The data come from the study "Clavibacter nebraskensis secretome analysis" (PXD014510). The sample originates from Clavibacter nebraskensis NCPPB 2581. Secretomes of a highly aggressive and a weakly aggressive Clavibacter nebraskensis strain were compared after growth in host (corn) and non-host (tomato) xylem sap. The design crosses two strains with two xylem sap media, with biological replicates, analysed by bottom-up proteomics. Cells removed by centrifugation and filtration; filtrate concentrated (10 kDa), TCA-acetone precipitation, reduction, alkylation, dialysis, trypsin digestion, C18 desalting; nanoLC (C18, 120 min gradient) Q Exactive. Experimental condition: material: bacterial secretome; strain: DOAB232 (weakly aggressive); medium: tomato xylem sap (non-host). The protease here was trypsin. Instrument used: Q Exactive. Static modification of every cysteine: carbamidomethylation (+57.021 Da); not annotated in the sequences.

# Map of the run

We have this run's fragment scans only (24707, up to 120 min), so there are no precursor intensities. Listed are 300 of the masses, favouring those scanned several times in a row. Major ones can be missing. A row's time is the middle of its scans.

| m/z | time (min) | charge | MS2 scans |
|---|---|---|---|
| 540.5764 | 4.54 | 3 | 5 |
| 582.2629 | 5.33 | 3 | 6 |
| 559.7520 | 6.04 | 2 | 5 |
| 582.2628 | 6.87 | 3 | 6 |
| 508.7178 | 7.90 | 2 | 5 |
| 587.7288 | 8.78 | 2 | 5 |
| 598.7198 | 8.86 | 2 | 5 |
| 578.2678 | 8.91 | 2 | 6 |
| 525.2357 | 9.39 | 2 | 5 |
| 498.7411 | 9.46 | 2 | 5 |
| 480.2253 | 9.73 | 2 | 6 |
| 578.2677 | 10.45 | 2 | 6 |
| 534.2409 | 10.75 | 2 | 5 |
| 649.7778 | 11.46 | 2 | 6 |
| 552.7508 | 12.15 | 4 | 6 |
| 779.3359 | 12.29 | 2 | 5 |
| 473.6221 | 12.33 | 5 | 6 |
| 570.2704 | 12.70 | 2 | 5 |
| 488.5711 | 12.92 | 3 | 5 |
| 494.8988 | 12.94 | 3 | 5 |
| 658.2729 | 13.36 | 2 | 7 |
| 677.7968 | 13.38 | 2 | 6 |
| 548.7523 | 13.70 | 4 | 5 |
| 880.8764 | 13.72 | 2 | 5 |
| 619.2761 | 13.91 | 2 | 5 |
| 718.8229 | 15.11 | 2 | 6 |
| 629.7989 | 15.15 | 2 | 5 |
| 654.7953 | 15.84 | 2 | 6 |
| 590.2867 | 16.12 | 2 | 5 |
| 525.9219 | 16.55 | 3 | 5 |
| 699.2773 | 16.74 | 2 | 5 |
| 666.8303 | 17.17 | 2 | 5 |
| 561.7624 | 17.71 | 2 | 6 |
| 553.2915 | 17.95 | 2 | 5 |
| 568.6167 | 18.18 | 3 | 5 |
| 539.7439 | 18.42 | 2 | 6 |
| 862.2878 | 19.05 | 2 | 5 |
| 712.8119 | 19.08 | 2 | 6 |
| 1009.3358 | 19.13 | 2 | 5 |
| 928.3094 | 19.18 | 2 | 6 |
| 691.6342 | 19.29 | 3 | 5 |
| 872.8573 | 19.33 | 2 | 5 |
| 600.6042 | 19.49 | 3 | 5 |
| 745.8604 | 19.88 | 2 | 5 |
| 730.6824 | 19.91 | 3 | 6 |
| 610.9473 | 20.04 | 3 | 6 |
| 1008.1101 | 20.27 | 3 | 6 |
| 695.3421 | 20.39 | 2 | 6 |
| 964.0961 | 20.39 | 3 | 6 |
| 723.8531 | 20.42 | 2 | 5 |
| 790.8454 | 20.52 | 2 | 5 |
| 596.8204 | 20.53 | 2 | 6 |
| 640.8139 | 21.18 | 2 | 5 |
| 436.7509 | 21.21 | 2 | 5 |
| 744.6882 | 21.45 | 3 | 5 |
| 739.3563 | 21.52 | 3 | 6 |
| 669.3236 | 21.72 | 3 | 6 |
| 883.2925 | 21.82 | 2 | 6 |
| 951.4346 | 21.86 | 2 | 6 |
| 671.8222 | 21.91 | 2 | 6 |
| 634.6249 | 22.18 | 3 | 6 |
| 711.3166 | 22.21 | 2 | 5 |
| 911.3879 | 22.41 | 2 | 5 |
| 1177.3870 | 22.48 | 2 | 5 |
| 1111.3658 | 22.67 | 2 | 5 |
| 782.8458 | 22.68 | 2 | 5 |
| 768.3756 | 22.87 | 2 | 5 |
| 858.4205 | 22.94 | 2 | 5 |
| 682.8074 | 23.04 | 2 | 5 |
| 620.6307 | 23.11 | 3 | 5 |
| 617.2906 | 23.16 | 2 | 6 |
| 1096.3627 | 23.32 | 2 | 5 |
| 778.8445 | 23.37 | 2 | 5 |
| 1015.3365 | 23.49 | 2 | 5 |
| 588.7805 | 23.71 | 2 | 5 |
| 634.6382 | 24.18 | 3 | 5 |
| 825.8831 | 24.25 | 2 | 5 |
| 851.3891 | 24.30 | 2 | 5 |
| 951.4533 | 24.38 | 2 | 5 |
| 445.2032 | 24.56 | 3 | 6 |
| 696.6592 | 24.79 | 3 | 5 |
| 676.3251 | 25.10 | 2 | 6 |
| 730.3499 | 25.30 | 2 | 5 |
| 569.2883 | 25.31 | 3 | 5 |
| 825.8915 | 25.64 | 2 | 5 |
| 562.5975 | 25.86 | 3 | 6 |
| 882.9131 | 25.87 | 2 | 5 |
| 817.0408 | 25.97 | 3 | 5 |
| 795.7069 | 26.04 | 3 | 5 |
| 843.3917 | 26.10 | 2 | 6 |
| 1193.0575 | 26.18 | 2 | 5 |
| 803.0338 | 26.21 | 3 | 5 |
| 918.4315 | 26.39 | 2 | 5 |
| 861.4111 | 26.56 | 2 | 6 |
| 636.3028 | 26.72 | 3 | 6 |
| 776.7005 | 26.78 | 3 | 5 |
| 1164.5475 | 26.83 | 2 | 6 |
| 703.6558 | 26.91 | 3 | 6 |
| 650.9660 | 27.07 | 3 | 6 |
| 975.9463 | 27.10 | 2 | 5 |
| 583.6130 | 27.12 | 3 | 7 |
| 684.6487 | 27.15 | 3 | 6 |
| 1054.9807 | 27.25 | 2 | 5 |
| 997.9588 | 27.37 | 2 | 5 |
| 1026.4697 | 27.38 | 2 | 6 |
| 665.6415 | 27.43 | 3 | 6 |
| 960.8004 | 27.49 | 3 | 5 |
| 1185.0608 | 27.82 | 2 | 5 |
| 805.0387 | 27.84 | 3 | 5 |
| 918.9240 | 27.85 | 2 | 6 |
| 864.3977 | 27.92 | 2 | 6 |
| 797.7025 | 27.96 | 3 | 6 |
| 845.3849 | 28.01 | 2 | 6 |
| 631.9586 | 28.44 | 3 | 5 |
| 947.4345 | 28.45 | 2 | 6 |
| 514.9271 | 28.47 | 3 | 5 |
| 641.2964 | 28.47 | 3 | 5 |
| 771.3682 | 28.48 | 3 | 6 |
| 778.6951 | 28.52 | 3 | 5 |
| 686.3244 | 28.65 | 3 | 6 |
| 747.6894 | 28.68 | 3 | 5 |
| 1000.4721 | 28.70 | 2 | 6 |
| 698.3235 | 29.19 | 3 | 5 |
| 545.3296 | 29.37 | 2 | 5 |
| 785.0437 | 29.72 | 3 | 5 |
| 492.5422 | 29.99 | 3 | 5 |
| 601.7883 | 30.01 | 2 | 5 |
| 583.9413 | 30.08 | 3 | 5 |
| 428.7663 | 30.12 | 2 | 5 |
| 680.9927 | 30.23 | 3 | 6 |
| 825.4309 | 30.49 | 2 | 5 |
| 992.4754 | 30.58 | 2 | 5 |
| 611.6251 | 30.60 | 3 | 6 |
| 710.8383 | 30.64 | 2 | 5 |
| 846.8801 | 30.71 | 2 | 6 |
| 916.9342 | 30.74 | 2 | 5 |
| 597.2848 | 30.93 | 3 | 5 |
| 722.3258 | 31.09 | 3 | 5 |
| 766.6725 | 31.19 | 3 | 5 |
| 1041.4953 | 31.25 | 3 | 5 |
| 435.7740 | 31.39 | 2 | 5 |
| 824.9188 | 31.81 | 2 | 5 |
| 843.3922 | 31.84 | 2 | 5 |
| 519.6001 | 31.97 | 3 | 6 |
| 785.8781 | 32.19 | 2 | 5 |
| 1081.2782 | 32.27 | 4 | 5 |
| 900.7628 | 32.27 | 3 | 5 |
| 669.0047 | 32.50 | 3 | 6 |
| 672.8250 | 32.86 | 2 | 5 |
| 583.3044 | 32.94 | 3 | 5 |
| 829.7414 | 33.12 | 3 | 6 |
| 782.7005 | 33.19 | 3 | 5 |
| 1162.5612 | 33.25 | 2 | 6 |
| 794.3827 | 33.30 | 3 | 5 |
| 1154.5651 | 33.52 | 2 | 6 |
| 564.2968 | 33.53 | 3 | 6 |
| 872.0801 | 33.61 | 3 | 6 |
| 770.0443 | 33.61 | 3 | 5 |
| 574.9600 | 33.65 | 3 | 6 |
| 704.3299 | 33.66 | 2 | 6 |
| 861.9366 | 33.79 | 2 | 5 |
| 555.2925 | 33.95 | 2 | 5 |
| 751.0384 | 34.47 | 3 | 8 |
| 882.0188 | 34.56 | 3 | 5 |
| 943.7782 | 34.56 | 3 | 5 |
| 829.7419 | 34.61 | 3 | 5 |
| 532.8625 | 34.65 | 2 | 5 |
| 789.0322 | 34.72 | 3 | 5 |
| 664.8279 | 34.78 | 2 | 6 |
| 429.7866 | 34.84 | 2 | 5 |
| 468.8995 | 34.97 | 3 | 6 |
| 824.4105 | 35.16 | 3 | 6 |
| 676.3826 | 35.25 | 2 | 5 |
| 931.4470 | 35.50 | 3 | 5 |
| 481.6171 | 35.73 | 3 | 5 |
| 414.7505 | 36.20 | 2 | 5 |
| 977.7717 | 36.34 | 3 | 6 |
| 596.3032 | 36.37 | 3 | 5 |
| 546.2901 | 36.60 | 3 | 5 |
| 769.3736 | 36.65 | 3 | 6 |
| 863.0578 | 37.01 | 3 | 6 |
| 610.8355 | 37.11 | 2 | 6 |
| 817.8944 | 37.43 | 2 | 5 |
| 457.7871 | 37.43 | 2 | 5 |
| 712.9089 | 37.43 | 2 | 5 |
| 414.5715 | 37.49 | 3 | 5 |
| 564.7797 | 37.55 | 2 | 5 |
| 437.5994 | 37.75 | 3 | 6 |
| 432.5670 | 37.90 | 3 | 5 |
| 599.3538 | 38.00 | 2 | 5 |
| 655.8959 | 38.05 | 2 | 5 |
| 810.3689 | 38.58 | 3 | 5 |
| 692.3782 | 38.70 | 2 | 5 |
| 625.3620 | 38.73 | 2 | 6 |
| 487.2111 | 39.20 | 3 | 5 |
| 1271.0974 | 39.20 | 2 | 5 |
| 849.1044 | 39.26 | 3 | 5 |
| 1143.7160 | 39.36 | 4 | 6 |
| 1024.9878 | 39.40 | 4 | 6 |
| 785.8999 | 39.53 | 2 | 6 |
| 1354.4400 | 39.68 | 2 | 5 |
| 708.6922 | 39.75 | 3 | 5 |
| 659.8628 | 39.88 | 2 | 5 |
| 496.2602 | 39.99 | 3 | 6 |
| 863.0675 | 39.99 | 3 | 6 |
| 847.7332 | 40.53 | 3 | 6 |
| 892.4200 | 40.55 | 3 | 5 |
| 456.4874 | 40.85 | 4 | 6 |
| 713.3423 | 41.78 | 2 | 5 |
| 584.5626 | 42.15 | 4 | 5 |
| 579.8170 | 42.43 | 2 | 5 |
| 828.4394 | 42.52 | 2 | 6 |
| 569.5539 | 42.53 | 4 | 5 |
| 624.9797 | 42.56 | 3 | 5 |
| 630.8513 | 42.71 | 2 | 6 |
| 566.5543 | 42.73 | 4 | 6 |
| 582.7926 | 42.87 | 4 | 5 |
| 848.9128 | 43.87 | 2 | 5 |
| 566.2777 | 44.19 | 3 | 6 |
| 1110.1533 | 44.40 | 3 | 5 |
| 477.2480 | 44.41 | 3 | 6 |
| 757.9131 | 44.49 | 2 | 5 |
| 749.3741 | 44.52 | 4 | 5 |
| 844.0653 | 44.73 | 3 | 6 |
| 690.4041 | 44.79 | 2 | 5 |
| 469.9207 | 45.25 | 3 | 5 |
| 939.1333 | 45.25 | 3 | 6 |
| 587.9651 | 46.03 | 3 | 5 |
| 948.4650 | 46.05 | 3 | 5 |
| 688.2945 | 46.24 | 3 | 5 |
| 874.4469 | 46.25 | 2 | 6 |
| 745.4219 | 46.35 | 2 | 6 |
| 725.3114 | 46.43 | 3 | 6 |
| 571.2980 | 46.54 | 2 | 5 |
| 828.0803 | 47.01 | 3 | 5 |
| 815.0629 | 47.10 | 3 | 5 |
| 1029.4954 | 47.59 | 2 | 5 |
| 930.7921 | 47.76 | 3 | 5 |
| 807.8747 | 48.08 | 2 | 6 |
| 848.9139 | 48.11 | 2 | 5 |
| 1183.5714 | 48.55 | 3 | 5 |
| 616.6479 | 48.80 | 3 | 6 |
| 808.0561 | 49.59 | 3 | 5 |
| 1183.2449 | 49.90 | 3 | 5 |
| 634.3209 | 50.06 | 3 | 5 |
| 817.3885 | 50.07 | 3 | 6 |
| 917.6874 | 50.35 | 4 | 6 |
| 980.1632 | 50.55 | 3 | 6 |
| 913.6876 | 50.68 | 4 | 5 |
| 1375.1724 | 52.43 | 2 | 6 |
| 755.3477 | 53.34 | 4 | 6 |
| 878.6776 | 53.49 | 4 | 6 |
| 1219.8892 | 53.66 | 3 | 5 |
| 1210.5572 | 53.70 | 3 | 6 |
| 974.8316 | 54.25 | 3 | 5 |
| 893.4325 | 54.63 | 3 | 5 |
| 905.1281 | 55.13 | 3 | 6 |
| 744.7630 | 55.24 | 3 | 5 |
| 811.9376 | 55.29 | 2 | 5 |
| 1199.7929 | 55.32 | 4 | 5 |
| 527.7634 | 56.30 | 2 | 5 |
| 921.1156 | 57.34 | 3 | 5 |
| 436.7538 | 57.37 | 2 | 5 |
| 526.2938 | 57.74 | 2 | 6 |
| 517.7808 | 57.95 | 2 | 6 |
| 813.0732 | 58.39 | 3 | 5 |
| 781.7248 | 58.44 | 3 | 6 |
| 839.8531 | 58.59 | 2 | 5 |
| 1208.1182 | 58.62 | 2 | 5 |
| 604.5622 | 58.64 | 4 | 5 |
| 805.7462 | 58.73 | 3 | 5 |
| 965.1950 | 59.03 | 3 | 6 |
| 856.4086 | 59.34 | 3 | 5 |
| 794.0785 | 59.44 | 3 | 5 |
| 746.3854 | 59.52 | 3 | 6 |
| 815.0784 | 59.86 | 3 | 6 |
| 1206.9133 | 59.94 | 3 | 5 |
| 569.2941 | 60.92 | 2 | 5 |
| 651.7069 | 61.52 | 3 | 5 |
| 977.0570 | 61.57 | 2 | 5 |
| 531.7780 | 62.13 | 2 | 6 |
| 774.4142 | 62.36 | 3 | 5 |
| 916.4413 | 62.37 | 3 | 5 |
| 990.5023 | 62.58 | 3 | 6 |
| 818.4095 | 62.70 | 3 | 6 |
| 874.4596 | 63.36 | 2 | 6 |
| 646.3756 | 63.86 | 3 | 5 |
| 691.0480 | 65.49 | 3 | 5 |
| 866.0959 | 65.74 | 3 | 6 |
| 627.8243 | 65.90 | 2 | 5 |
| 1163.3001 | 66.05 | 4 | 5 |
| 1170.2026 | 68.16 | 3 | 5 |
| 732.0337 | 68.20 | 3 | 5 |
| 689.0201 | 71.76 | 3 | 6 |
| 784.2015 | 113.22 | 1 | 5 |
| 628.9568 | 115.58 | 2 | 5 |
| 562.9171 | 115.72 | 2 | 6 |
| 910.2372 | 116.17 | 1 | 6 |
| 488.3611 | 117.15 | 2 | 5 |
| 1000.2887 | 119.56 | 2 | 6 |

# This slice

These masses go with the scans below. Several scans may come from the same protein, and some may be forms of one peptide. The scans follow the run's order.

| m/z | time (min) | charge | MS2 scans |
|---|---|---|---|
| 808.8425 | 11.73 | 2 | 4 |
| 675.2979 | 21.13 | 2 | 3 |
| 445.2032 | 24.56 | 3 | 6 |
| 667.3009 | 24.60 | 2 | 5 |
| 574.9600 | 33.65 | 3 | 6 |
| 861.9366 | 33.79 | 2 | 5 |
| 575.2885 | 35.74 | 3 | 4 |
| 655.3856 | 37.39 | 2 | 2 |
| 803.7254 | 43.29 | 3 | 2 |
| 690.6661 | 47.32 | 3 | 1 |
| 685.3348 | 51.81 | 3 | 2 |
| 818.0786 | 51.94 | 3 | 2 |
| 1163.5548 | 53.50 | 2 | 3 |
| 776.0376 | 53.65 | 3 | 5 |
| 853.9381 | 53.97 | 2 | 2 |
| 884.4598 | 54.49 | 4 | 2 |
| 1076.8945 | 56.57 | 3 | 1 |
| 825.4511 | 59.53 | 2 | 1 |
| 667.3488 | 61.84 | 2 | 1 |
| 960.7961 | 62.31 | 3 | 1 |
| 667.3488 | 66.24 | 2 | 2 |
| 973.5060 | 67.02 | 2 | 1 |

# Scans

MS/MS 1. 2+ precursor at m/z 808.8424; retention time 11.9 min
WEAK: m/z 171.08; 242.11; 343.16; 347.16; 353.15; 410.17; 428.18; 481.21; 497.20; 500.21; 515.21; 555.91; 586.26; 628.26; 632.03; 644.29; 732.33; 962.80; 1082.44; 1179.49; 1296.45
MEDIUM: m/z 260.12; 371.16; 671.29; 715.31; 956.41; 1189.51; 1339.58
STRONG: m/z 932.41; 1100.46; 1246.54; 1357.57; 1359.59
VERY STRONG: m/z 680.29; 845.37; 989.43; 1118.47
Peptide matches: unassigned

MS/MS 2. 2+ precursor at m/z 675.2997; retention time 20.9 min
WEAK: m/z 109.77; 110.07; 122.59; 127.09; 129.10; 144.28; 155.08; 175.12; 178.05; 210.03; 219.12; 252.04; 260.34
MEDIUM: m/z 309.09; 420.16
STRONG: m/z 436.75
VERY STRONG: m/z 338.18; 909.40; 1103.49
Peptide matches:
  M[Oxidation]VGHNLDNDYR (prob. 0.90)
Annotation: {"110.07": "immonium H", "175.12": "y(1)", "219.12": "a(2)", "338.18": "y(2)", "909.40": "y(7)", "1103.49": "y(9)"}

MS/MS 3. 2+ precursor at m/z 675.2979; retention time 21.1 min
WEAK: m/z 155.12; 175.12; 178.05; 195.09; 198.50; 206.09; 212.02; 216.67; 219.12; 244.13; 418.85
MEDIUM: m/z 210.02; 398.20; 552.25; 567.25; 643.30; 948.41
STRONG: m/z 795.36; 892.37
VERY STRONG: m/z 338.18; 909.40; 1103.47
Same precursor as scan 2 and at about the same time. Shared peaks include scan 2's y(1), y(2) and y(7).
Peptide matches:
  M[Oxidation]VGHNLDNDYR (prob. 0.99)
Annotation: {"175.12": "y(1)", "195.09": "internal-GH", "219.12": "a(2)", "338.18": "y(2)", "552.25": "y(9)(2+)", "567.25": "y(4)", "643.30": "p-CH4SO(2+)", "795.36": "y(6)", "892.37": "y(7)-NH3", "909.40": "y(7)"}

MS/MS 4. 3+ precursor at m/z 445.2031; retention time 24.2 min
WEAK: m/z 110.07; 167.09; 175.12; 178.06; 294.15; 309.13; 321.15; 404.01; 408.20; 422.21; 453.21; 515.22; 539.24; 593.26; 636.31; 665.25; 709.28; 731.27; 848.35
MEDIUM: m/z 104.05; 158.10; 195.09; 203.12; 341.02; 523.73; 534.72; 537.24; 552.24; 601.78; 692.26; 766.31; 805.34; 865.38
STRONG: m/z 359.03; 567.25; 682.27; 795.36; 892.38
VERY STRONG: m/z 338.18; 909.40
Relative to scan 3, this peptide measures about 15.99 Da lighter. Shared peaks include scan 3's y(1), y(2), y(4), y(6), y(7) and y(9)(2+).
Peptide matches:
  MVGHNLDNDYR (prob. 0.99)
Annotation: {"104.05": "immonium M", "110.07": "immonium H", "167.09": "internal-GH-CO", "175.12": "y(1)", "195.09": "internal-GH", "203.12": "a(2)", "294.15": "internal-VGH", "309.13": "internal-GHN", "321.15": "y(2)-NH3", "338.18": "y(2)", "408.20": "internal-VGHN", "422.21": "internal-GHNL", "453.21": "y(3)", "515.22": "y(8)-NH3(2+)", "523.73": "y(8)(2+)", "552.24": "y(9)(2+)", "567.25": "y(4)", "593.26": "y(10)-NH3(2+)", "601.78": "y(10)(2+)", "665.25": "y(5)-NH3", "682.27": "y(5)", "795.36": "y(6)", "892.38": "y(7)-NH3", "909.40": "y(7)"}

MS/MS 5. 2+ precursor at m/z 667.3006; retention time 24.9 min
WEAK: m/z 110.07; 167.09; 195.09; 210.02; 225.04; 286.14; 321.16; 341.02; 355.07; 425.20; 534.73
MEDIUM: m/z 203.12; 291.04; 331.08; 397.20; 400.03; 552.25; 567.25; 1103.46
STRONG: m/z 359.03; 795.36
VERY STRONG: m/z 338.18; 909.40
Same neutral mass as scan 4, at another charge. Shared peaks include scan 4's y(2), y(4), y(6), y(7) and y(9)(2+).
Peptide matches:
  MVGHNLDNDYR (prob. 0.99)
Annotation: {"110.07": "immonium H", "167.09": "internal-GH-CO", "195.09": "internal-GH", "203.12": "a(2)", "321.16": "y(2)-NH3", "338.18": "y(2)", "397.20": "a(4)", "425.20": "b(4)", "552.25": "y(9)(2+)", "567.25": "y(4)", "795.36": "y(6)", "909.40": "y(7)"}

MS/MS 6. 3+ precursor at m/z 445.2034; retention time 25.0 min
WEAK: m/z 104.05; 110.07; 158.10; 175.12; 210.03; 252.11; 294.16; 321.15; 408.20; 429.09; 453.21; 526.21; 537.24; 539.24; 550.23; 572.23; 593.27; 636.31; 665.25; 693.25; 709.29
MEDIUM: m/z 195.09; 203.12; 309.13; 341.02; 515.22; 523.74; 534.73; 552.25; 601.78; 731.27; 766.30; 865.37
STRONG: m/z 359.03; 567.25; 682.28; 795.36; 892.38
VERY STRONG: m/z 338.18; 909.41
Same precursor as scan 4. The peaks in common include that scan's y(3), y(4), y(5), y(6), y(7), y(8)(2+), y(9)(2+) and y(10)(2+).
Peptide matches:
  MVGHNLDNDYR (prob. 0.99)
Annotation: {"104.05": "immonium M", "110.07": "immonium H", "175.12": "y(1)", "195.09": "internal-GH", "203.12": "a(2)", "252.11": "internal-HN", "294.16": "internal-VGH", "309.13": "internal-GHN", "321.15": "y(2)-NH3", "338.18": "y(2)", "408.20": "internal-VGHN", "453.21": "y(3)", "515.22": "y(8)-NH3(2+)", "523.74": "y(8)(2+)", "539.24": "b(5)", "550.23": "y(4)-NH3", "552.25": "y(9)(2+)", "567.25": "y(4)", "593.27": "y(10)-NH3(2+)", "601.78": "y(10)(2+)", "665.25": "y(5)-NH3", "682.28": "y(5)", "795.36": "y(6)", "892.38": "y(7)-NH3", "909.41": "y(7)"}

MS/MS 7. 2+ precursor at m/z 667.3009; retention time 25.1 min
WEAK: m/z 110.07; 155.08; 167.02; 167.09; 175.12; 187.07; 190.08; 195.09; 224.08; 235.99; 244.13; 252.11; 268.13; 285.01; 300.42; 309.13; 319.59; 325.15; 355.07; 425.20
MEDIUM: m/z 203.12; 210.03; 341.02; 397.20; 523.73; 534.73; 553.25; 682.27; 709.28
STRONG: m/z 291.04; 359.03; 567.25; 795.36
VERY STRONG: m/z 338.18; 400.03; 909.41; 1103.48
Same neutral mass as scan 4, at another charge. Shared peaks include that scan's y(1), y(2), y(4), y(5), y(6), y(7) and y(8)(2+).
Peptide matches:
  MVGHNLDNDYR (prob. 0.99)
Annotation: {"110.07": "immonium H", "167.09": "internal-GH-CO", "175.12": "y(1)", "195.09": "internal-GH", "203.12": "a(2)", "252.11": "internal-HN", "309.13": "internal-GHN", "338.18": "y(2)", "397.20": "a(4)", "425.20": "b(4)", "523.73": "y(8)(2+)", "567.25": "y(4)", "682.27": "y(5)", "795.36": "y(6)", "909.41": "y(7)", "1103.48": "y(9)"}

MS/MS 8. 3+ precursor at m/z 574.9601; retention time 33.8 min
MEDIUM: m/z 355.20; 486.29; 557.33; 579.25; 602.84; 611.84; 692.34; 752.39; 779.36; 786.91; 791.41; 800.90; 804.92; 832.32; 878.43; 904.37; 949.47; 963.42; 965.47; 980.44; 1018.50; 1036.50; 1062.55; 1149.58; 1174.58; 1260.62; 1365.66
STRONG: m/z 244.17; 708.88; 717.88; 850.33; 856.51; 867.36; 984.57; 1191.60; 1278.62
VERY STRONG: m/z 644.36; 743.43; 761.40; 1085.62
Peptide matches:
  NSSPDHTQIVSAIEPK (prob. 0.99)
Annotation: {"244.17": "y(2)", "355.20": "y(3)-H2O", "486.29": "y(4)", "557.33": "y(5)", "579.25": "internal-PDHTQ", "602.84": "y(11)-H2O(2+)", "611.84": "y(11)(2+)", "644.36": "y(6)", "692.34": "internal-PDHTQI", "708.88": "y(13)-H2O(2+)", "717.88": "y(13)(2+)", "743.43": "y(7)", "752.39": "y(14)-H2O(2+)", "761.40": "y(14)(2+)", "804.92": "y(15)(2+)", "850.33": "b(8)-NH3", "856.51": "y(8)", "867.36": "b(8)", "963.42": "b(9)-NH3", "980.44": "b(9)", "984.57": "y(9)", "1085.62": "y(10)"}

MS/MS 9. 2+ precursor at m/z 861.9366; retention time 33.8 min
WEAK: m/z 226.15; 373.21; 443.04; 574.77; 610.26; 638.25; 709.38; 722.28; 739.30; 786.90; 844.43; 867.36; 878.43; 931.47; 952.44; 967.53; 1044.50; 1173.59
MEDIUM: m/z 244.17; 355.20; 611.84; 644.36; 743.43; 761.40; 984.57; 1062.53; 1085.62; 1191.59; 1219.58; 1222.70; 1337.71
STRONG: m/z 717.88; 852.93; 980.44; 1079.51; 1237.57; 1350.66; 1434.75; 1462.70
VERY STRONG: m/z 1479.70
The same neutral mass as scan 8, at another charge and at about the same time. Recurring here: that scan's y(2), y(6), y(7), y(9), y(10), y(11)(2+), y(13)(2+) and y(14)(2+).
Peptide matches:
  NSSPDHTQIVSAIEPK (prob. 0.99)
Annotation: {"226.15": "y(2)-H2O", "244.17": "y(2)", "355.20": "y(3)-H2O", "373.21": "y(3)", "574.77": "b(11)-H2O(2+)", "611.84": "y(11)(2+)", "638.25": "b(6)", "644.36": "y(6)", "717.88": "y(13)(2+)", "722.28": "b(7)-NH3", "739.30": "b(7)", "743.43": "y(7)", "761.40": "y(14)(2+)", "852.93": "p-H2O(2+)", "867.36": "b(8)", "952.44": "a(9)", "967.53": "y(9)-NH3", "980.44": "b(9)", "984.57": "y(9)", "1079.51": "b(10)", "1085.62": "y(10)", "1219.58": "b(12)-H2O", "1237.57": "b(12)", "1337.71": "y(12)", "1350.66": "b(13)", "1434.75": "y(13)", "1479.70": "b(14)"}

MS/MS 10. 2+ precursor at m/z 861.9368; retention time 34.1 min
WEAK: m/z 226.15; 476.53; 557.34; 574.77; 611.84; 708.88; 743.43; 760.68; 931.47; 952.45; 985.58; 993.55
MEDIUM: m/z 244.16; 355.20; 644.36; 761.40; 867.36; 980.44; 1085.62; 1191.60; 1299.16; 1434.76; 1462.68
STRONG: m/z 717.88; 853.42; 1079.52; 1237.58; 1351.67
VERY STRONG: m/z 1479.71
Same precursor as scan 9 and at about the same time. The peaks in common include scan 9's y(2), y(6), y(7), y(10), y(11)(2+), y(13), y(13)(2+) and y(14)(2+).
Peptide matches:
  NSSPDHTQIVSAIEPK (prob. 0.99)
Annotation: {"226.15": "y(2)-H2O", "244.16": "y(2)", "355.20": "y(3)-H2O", "557.34": "y(5)", "574.77": "b(11)-H2O(2+)", "611.84": "y(11)(2+)", "644.36": "y(6)", "708.88": "y(13)-H2O(2+)", "717.88": "y(13)(2+)", "743.43": "y(7)", "761.40": "y(14)(2+)", "853.42": "p-NH3(2+)", "867.36": "b(8)", "952.45": "a(9)", "980.44": "b(9)", "1079.52": "b(10)", "1085.62": "y(10)", "1237.58": "b(12)", "1434.76": "y(13)", "1462.68": "b(14)-NH3", "1479.71": "b(14)"}

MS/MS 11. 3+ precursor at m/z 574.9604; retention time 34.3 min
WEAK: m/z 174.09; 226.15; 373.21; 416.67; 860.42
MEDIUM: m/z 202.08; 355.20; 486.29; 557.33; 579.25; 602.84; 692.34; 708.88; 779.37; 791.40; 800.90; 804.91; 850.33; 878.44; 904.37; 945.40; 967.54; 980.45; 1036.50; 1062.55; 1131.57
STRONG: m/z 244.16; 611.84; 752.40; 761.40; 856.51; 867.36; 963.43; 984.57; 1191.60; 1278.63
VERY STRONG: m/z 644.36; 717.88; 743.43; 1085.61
The same neutral mass as scan 10, at another charge and at about the same time. Shared peaks include scan 10's y(2), y(5), y(6), y(7), y(10), y(11)(2+), y(13)(2+) and y(14)(2+).
Peptide matches:
  NSSPDHTQIVSAIEPK (prob. 0.99)
Annotation: {"174.09": "a(2)", "202.08": "b(2)", "226.15": "y(2)-H2O", "244.16": "y(2)", "355.20": "y(3)-H2O", "373.21": "y(3)", "486.29": "y(4)", "557.33": "y(5)", "579.25": "internal-PDHTQ", "602.84": "y(11)-H2O(2+)", "611.84": "y(11)(2+)", "644.36": "y(6)", "708.88": "y(13)-H2O(2+)", "717.88": "y(13)(2+)", "743.43": "y(7)", "752.40": "y(14)-H2O(2+)", "761.40": "y(14)(2+)", "804.91": "y(15)(2+)", "850.33": "b(8)-NH3", "856.51": "y(8)", "867.36": "b(8)", "967.54": "y(9)-NH3", "984.57": "y(9)", "1085.61": "y(10)"}

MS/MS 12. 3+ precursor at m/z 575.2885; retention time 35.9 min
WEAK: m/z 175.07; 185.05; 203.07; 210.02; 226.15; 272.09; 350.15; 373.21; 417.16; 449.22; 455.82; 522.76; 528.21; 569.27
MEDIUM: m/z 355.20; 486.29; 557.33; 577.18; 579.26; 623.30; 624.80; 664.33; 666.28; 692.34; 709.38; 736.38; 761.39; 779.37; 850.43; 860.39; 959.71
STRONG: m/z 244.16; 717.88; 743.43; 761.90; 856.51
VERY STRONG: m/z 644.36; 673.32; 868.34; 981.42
Against scan 11, the neutral mass is about 0.98 Da heavier. Recurring here: that scan's y(3), y(4), y(5), y(6), y(7), y(8), y(13)(2+) and y(14)(2+). Moved by the same mass: scan 11's b(2) to 203.07, b(8) to 868.34.
Peptide matches:
  N[Deamidated]SSPDHTQIVSAIEPK (prob. 0.98)
Annotation: {"175.07": "a(2)", "185.05": "b(2)-H2O", "203.07": "b(2)", "226.15": "y(2)-H2O", "244.16": "y(2)", "272.09": "b(3)-H2O", "350.15": "internal-PDH", "355.20": "y(3)-H2O", "373.21": "y(3)", "486.29": "y(4)", "557.33": "y(5)", "644.36": "y(6)", "692.34": "internal-PDHTQI", "717.88": "y(13)(2+)", "743.43": "y(7)", "761.39": "y(14)(2+)", "856.51": "y(8)", "868.34": "b(8)", "981.42": "b(9)"}

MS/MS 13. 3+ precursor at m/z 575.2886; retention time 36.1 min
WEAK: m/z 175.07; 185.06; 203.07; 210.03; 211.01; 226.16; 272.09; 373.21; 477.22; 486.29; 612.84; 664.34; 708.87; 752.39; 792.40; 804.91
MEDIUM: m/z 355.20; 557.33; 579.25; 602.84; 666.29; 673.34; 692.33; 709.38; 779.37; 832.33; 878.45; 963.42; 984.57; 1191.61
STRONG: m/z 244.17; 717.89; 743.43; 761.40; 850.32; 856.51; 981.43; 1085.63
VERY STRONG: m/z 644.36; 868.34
The same precursor as scan 12 and at about the same time. Shared peaks include that scan's y(3), y(4), y(5), y(6), y(7), y(8), y(13)(2+) and y(14)(2+).
Peptide matches:
  N[Deamidated]SSPDHTQIVSAIEPK (prob. 0.99)
Annotation: {"175.07": "a(2)", "185.06": "b(2)-H2O", "203.07": "b(2)", "226.16": "y(2)-H2O", "244.17": "y(2)", "272.09": "b(3)-H2O", "355.20": "y(3)-H2O", "373.21": "y(3)", "486.29": "y(4)", "557.33": "y(5)", "579.25": "internal-PDHTQ", "602.84": "y(11)-H2O(2+)", "644.36": "y(6)", "692.33": "internal-PDHTQI", "708.87": "y(13)-H2O(2+)", "709.38": "y(13)-NH3(2+)", "717.89": "y(13)(2+)", "743.43": "y(7)", "752.39": "y(14)-H2O(2+)", "761.40": "y(14)(2+)", "804.91": "y(15)(2+)", "850.32": "b(8)-H2O", "856.51": "y(8)", "868.34": "b(8)", "963.42": "b(9)-H2O", "981.43": "b(9)", "984.57": "y(9)", "1085.63": "y(10)"}

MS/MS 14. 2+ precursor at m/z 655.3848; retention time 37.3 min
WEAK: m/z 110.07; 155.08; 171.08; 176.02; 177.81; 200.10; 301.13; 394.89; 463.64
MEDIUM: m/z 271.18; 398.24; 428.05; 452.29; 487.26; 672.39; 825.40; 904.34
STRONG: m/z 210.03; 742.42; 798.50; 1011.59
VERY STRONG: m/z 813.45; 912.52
Peptide matches:
  AAGVVVAAALSPQR (prob. 0.90)
Annotation: {"200.10": "b(3)", "398.24": "b(5)", "487.26": "y(4)", "742.42": "y(7)", "813.45": "y(8)", "912.52": "y(9)", "1011.59": "y(10)"}

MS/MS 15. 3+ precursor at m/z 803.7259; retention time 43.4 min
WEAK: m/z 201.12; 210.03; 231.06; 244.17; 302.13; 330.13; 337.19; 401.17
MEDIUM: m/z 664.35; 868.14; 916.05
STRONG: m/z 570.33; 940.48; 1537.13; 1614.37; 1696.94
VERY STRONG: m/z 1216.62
Peptide matches:
  DDVAEPAYFGKPAYDSIPAGTPK (prob. 0.90)
Annotation: {"201.12": "internal-SI", "231.06": "b(2)", "244.17": "y(2)", "302.13": "a(3)", "330.13": "b(3)", "401.17": "b(4)", "570.33": "y(6)", "664.35": "y(13)-NH3(2+)", "940.48": "y(18)(2+)", "1216.62": "y(12)"}

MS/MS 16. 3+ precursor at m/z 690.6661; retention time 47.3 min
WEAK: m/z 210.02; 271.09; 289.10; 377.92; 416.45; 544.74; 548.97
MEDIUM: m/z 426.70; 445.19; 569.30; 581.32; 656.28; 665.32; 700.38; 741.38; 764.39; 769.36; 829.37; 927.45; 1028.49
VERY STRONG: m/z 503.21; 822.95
Peptide matches:
  HSGYPGGLTATTYVEM[Oxidation]LEK (prob. 0.90)
Annotation: {"426.70": "b(9)-H2O(2+)", "445.19": "b(4)", "656.28": "b(7)", "665.32": "y(5)", "764.39": "y(6)", "769.36": "b(8)", "927.45": "y(7)", "1028.49": "y(8)"}

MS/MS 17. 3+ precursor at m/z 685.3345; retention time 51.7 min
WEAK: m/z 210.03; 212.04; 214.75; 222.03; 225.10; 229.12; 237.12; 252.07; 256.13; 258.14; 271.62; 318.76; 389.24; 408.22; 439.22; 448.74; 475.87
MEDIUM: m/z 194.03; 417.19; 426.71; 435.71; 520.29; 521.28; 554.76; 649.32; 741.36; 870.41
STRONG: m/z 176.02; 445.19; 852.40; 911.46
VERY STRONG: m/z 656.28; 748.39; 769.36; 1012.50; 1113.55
Against scan 16, the neutral mass is about 15.99 Da lighter. Shared peaks include scan 16's b(4), b(7) and b(8). Shifted by that mass: that scan's y(5) to 649.32, y(6) to 748.39, y(7) to 911.46, y(8) to 1012.50.
Peptide matches:
  HSGYPGGLTATTYVEMLEK (prob. 0.99)
Annotation: {"225.10": "b(2)", "229.12": "internal-VE", "258.14": "y(2)-H2O", "271.62": "b(5)(2+)", "389.24": "y(3)", "417.19": "a(4)", "426.71": "b(9)-H2O(2+)", "435.71": "b(9)(2+)", "445.19": "b(4)", "520.29": "y(4)", "649.32": "y(5)", "656.28": "b(7)", "741.36": "a(8)", "748.39": "y(6)", "769.36": "b(8)", "852.40": "b(9)-H2O", "870.41": "b(9)", "911.46": "y(7)", "1012.50": "y(8)", "1113.55": "y(9)"}

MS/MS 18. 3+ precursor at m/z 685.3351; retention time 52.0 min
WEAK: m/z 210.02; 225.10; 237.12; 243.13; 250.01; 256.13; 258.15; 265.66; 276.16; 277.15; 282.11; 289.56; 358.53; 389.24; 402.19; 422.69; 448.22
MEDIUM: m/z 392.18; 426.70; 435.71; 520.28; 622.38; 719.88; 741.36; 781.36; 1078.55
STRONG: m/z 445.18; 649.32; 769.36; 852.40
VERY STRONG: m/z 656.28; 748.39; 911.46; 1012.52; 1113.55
The same precursor as scan 17 and at about the same time. The peaks in common include scan 17's b(8), b(9)(2+), y(3), y(4), y(5), y(6), y(7) and y(9).
Peptide matches:
  HSGYPGGLTATTYVEMLEK (prob. 0.99)
Annotation: {"225.10": "b(2)", "243.13": "internal-LE", "258.15": "y(2)-H2O", "276.16": "y(2)", "389.24": "y(3)", "392.18": "internal-YVE", "426.70": "b(9)-H2O(2+)", "435.71": "b(9)(2+)", "445.18": "b(4)", "520.28": "y(4)", "649.32": "y(5)", "656.28": "b(7)", "748.39": "y(6)", "769.36": "b(8)", "852.40": "b(9)-H2O", "911.46": "y(7)", "1113.55": "y(9)"}

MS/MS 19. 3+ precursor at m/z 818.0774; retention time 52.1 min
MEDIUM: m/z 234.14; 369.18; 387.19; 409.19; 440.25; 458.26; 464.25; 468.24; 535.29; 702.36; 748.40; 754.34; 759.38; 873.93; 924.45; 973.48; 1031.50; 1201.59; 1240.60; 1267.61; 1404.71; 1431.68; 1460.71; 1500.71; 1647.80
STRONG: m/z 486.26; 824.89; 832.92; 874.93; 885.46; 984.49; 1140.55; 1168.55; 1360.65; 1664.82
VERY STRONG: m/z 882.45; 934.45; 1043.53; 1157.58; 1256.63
Peptide matches: no reliable match

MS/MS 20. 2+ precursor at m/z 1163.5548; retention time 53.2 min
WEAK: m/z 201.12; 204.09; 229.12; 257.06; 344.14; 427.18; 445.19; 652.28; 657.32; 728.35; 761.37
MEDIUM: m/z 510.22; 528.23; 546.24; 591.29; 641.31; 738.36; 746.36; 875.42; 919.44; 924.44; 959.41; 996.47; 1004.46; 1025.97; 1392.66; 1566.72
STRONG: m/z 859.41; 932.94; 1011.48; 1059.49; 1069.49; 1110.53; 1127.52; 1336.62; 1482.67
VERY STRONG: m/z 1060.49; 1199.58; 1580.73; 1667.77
Peptide matches:
  DLDTTITTEHPGAEVHFWSVA (prob. 0.99)
Annotation: {"201.12": "a(2)", "229.12": "b(2)", "344.14": "b(3)", "427.18": "b(4)-H2O", "445.19": "b(4)", "528.23": "b(5)-H2O", "546.24": "b(5)", "591.29": "y(5)-H2O", "641.31": "b(12)(2+)", "728.35": "y(6)-H2O", "746.36": "y(6)", "859.41": "b(16)(2+)", "932.94": "b(17)(2+)", "1025.97": "b(18)(2+)", "1060.49": "b(19)-H2O(2+)", "1069.49": "b(19)(2+)", "1127.52": "b(10)", "1199.58": "y(11)", "1336.62": "y(12)", "1566.72": "y(14)", "1580.73": "b(15)", "1667.77": "y(15)"}

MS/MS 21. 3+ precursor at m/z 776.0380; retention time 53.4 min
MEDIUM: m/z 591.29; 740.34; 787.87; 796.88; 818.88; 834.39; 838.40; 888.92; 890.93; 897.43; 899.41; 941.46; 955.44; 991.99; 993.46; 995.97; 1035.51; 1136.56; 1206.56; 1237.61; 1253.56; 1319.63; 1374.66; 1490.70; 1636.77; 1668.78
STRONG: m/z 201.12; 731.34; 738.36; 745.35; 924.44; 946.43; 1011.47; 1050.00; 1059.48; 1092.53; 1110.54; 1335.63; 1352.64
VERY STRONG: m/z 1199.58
Peptide matches:
  DLDTTITTEHPGAEVHFWSVA (prob. 0.90)
Annotation: {"201.12": "a(2)", "591.29": "y(5)-H2O", "834.39": "y(15)(2+)", "890.93": "y(16)(2+)", "941.46": "y(17)(2+)", "991.99": "y(18)(2+)", "1199.58": "y(11)", "1206.56": "b(11)-H2O", "1352.64": "b(13)"}

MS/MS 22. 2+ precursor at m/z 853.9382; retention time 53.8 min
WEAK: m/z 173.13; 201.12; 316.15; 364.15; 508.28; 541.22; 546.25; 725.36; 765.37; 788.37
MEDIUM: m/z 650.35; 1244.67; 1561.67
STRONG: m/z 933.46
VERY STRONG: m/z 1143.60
Peptide matches:
  TVDFTPLPADAADFVK (prob. 0.99)
Annotation: {"173.13": "a(2)", "201.12": "b(2)", "316.15": "b(3)", "364.15": "internal-DFT", "508.28": "y(4)", "541.22": "internal-PADAAD", "546.25": "b(5)-H2O", "650.35": "y(6)", "765.37": "y(7)", "933.46": "y(9)", "1143.60": "y(11)"}

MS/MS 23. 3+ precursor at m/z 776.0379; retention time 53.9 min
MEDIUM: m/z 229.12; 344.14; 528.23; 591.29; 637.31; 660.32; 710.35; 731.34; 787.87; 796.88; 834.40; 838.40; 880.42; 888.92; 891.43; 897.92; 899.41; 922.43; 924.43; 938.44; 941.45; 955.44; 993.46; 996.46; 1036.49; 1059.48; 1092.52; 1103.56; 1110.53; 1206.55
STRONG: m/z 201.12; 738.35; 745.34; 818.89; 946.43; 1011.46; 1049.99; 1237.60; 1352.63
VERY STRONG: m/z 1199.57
Same precursor as scan 21. Shared peaks include scan 21's b(13), y(11), y(15)(2+) and y(17)(2+).
Peptide matches:
  DLDTTITTEHPGAEVHFWSVA (prob. 0.90)
Annotation: {"201.12": "a(2)", "229.12": "b(2)", "344.14": "b(3)", "528.23": "b(5)-H2O", "591.29": "y(5)-H2O", "834.40": "y(15)(2+)", "941.45": "y(17)(2+)", "1199.57": "y(11)", "1206.55": "b(11)-H2O", "1352.63": "b(13)"}

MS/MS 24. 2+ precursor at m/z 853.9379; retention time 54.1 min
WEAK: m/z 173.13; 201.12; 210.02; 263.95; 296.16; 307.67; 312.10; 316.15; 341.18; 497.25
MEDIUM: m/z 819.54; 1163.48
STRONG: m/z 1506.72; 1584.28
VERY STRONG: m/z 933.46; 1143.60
Same precursor as scan 22 and at about the same time. Shared peaks include that scan's b(2), b(3), y(9) and y(11).
Peptide matches:
  TVDFTPLPADAADFVK (prob. 0.90)
Annotation: {"173.13": "a(2)", "201.12": "b(2)", "316.15": "b(3)", "933.46": "y(9)", "1143.60": "y(11)", "1506.72": "y(14)"}

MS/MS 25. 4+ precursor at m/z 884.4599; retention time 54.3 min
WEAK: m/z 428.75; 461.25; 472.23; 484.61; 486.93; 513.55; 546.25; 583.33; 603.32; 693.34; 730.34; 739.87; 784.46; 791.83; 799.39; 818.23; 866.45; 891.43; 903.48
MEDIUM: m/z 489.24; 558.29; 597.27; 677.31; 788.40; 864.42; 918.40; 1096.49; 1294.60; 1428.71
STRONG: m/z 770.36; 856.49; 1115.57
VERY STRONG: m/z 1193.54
Peptide matches:
  AFGGGVIYTPQDTGKPVLGAVVITPGFTNTNADEK (prob. 0.60)
  another sequence or form (prob. 0.40)
Annotation: {"461.25": "a(6)", "489.24": "b(6)", "597.27": "y(11)(2+)", "677.31": "y(6)", "866.45": "b(9)", "1096.49": "y(10)", "1193.54": "y(11)", "1294.60": "y(12)"}

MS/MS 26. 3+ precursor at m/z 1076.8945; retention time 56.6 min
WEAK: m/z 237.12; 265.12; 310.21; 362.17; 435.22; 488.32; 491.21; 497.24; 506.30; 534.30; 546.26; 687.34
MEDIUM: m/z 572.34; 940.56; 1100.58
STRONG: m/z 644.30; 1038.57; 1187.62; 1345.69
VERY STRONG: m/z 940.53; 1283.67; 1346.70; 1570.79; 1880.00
Peptide matches:
  TYLGVEPYTEPVPVLPTAHYAMGGIPTNIK (prob. 0.90)
Annotation: {"237.12": "a(2)", "265.12": "b(2)", "310.21": "internal-PVL", "362.17": "internal-PYT", "435.22": "b(4)", "491.21": "internal-EPYT", "506.30": "a(5)", "534.30": "b(5)", "572.34": "y(5)", "687.34": "internal-PYTEPV", "1038.57": "y(20)(2+)", "1283.67": "y(24)(2+)", "1570.79": "y(15)", "1880.00": "y(18)"}

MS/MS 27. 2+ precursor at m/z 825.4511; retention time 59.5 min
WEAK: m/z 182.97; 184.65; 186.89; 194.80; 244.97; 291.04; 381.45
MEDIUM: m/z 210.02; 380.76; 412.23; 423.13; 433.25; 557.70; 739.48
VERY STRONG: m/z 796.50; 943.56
Peptide matches:
  AYTEEIFGPVLGVVR (prob. 0.60)
  another sequence or form (prob. 0.40)
Annotation: {"739.48": "y(7)", "796.50": "y(8)", "943.56": "y(9)"}

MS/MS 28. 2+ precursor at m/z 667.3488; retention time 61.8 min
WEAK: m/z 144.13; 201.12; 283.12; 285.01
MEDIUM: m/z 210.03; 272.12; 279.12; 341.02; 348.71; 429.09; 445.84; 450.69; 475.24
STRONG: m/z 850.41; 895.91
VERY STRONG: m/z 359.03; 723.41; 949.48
Peptide matches:
  VGDIVIFDWNR (prob. 0.90)
Annotation: {"272.12": "b(3)", "475.24": "y(3)", "850.41": "y(6)", "949.48": "y(7)"}

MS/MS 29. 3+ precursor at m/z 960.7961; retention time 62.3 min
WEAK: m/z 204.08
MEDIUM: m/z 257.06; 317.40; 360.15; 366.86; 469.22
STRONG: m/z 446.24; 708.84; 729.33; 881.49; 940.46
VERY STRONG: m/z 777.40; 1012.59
Peptide matches:
  AAIGLMPFDFPPASDPNAQYPAYPAMK (prob. 0.60)
  another sequence or form (prob. 0.40)
Annotation: {"360.15": "internal-PFD", "446.24": "y(4)", "777.40": "y(7)", "940.46": "y(8)"}

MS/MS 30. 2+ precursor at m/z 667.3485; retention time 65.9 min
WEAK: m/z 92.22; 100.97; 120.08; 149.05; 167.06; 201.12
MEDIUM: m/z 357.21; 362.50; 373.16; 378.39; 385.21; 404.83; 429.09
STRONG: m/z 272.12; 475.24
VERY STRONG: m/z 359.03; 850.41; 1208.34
The same precursor as scan 28, but 4 min later. Shared peaks include scan 28's b(3), y(3) and y(6).
Peptide matches:
  VGDIVIFDWNR (prob. 0.90)
Annotation: {"120.08": "immonium F", "272.12": "b(3)", "357.21": "a(4)", "385.21": "b(4)", "475.24": "y(3)", "850.41": "y(6)"}

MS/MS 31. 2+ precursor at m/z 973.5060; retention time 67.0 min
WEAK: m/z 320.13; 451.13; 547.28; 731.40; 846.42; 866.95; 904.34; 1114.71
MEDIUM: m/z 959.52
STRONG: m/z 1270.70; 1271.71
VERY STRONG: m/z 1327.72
Peptide matches:
  DGFWLGPTLIDALPTSSR (prob. 0.90)
Annotation: {"320.13": "b(3)", "547.28": "y(5)", "731.40": "y(7)", "846.42": "y(8)", "959.52": "y(9)", "1270.70": "y(12)", "1271.71": "y(12) 13C", "1327.72": "y(13)"}

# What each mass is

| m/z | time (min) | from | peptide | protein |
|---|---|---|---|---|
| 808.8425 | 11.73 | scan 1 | no label | - |
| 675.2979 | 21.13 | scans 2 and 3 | M[Oxidation]VGHNLDNDYR | Conserved secreted protein (A0AAI8ZGD3) |
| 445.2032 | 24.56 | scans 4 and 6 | MVGHNLDNDYR | Conserved secreted protein (A0AAI8ZGD3) |
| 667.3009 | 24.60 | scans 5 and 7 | MVGHNLDNDYR | Conserved secreted protein (A0AAI8ZGD3) |
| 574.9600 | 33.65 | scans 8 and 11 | NSSPDHTQIVSAIEPK | Conserved secreted protein (A0AAI8ZGD3) |
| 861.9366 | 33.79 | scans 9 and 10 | NSSPDHTQIVSAIEPK | Conserved secreted protein (A0AAI8ZGD3) |
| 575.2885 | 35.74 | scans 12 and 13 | N[Deamidated]SSPDHTQIVSAIEPK | Conserved secreted protein (A0AAI8ZGD3) |
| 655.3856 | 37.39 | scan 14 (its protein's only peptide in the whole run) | AAGVVVAAALSPQR | guaB1 (rests on one peptide) |
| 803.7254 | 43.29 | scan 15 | DDVAEPAYFGKPAYDSIPAGTPK | Secreted lipase (A0AAI8ZIY3) |
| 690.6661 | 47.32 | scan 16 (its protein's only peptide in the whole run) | HSGYPGGLTATTYVEM[Oxidation]LEK | rplM (rests on one peptide) |
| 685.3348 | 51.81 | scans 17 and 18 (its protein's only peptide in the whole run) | HSGYPGGLTATTYVEMLEK | rplM (rests on one peptide) |
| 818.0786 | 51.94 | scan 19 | no label | - |
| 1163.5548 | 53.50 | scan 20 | DLDTTITTEHPGAEVHFWSVA | Conserved secreted protein (A0AAI8ZGD3) |
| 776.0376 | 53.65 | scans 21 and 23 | DLDTTITTEHPGAEVHFWSVA | Conserved secreted protein (A0AAI8ZGD3) |
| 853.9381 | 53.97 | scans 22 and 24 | TVDFTPLPADAADFVK | sdhA |
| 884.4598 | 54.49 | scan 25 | AFGGGVIYTPQDTGKPVLGAVVITPGFTNTNADEK (uncertain) | Secreted lipase (A0AAI8ZIY3), if the peptide is right |
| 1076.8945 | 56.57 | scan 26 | TYLGVEPYTEPVPVLPTAHYAMGGIPTNIK | sdhA |
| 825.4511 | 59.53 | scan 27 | AYTEEIFGPVLGVVR (uncertain) | methylmalonate-semialdehyde dehydrogenase (CoA acylating) (A0AAI8ZGP8), if the peptide is right |
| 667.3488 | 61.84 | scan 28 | VGDIVIFDWNR | Conserved secreted protein (A0AAI8ZGD3) |
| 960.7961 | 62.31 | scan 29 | AAIGLMPFDFPPASDPNAQYPAYPAMK (uncertain) | Secreted lipase (A0AAI8ZIY3), if the peptide is right |
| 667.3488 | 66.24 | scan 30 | VGDIVIFDWNR | Conserved secreted protein (A0AAI8ZGD3) |
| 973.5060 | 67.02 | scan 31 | DGFWLGPTLIDALPTSSR | methylmalonate-semialdehyde dehydrogenase (CoA acylating) (A0AAI8ZGP8) |

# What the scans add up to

- Scans 2, 3, 4, 5, 6, 7, 8, 9, 10, 11, 12, 13, 20, 21, 23, 28 and 30: 4 peptides of Conserved secreted protein (CMN_00466, A0AAI8ZGD3). These scans cover residues 233-259 and 267-298 of its 298 residues.
- Scans 22, 24 and 26: 2 peptides of Succinate dehydrogenase flavoprotein subunit (sdhA, A0AAI9EII6). These scans cover residues 355-384 and 440-455 of its 607 residues.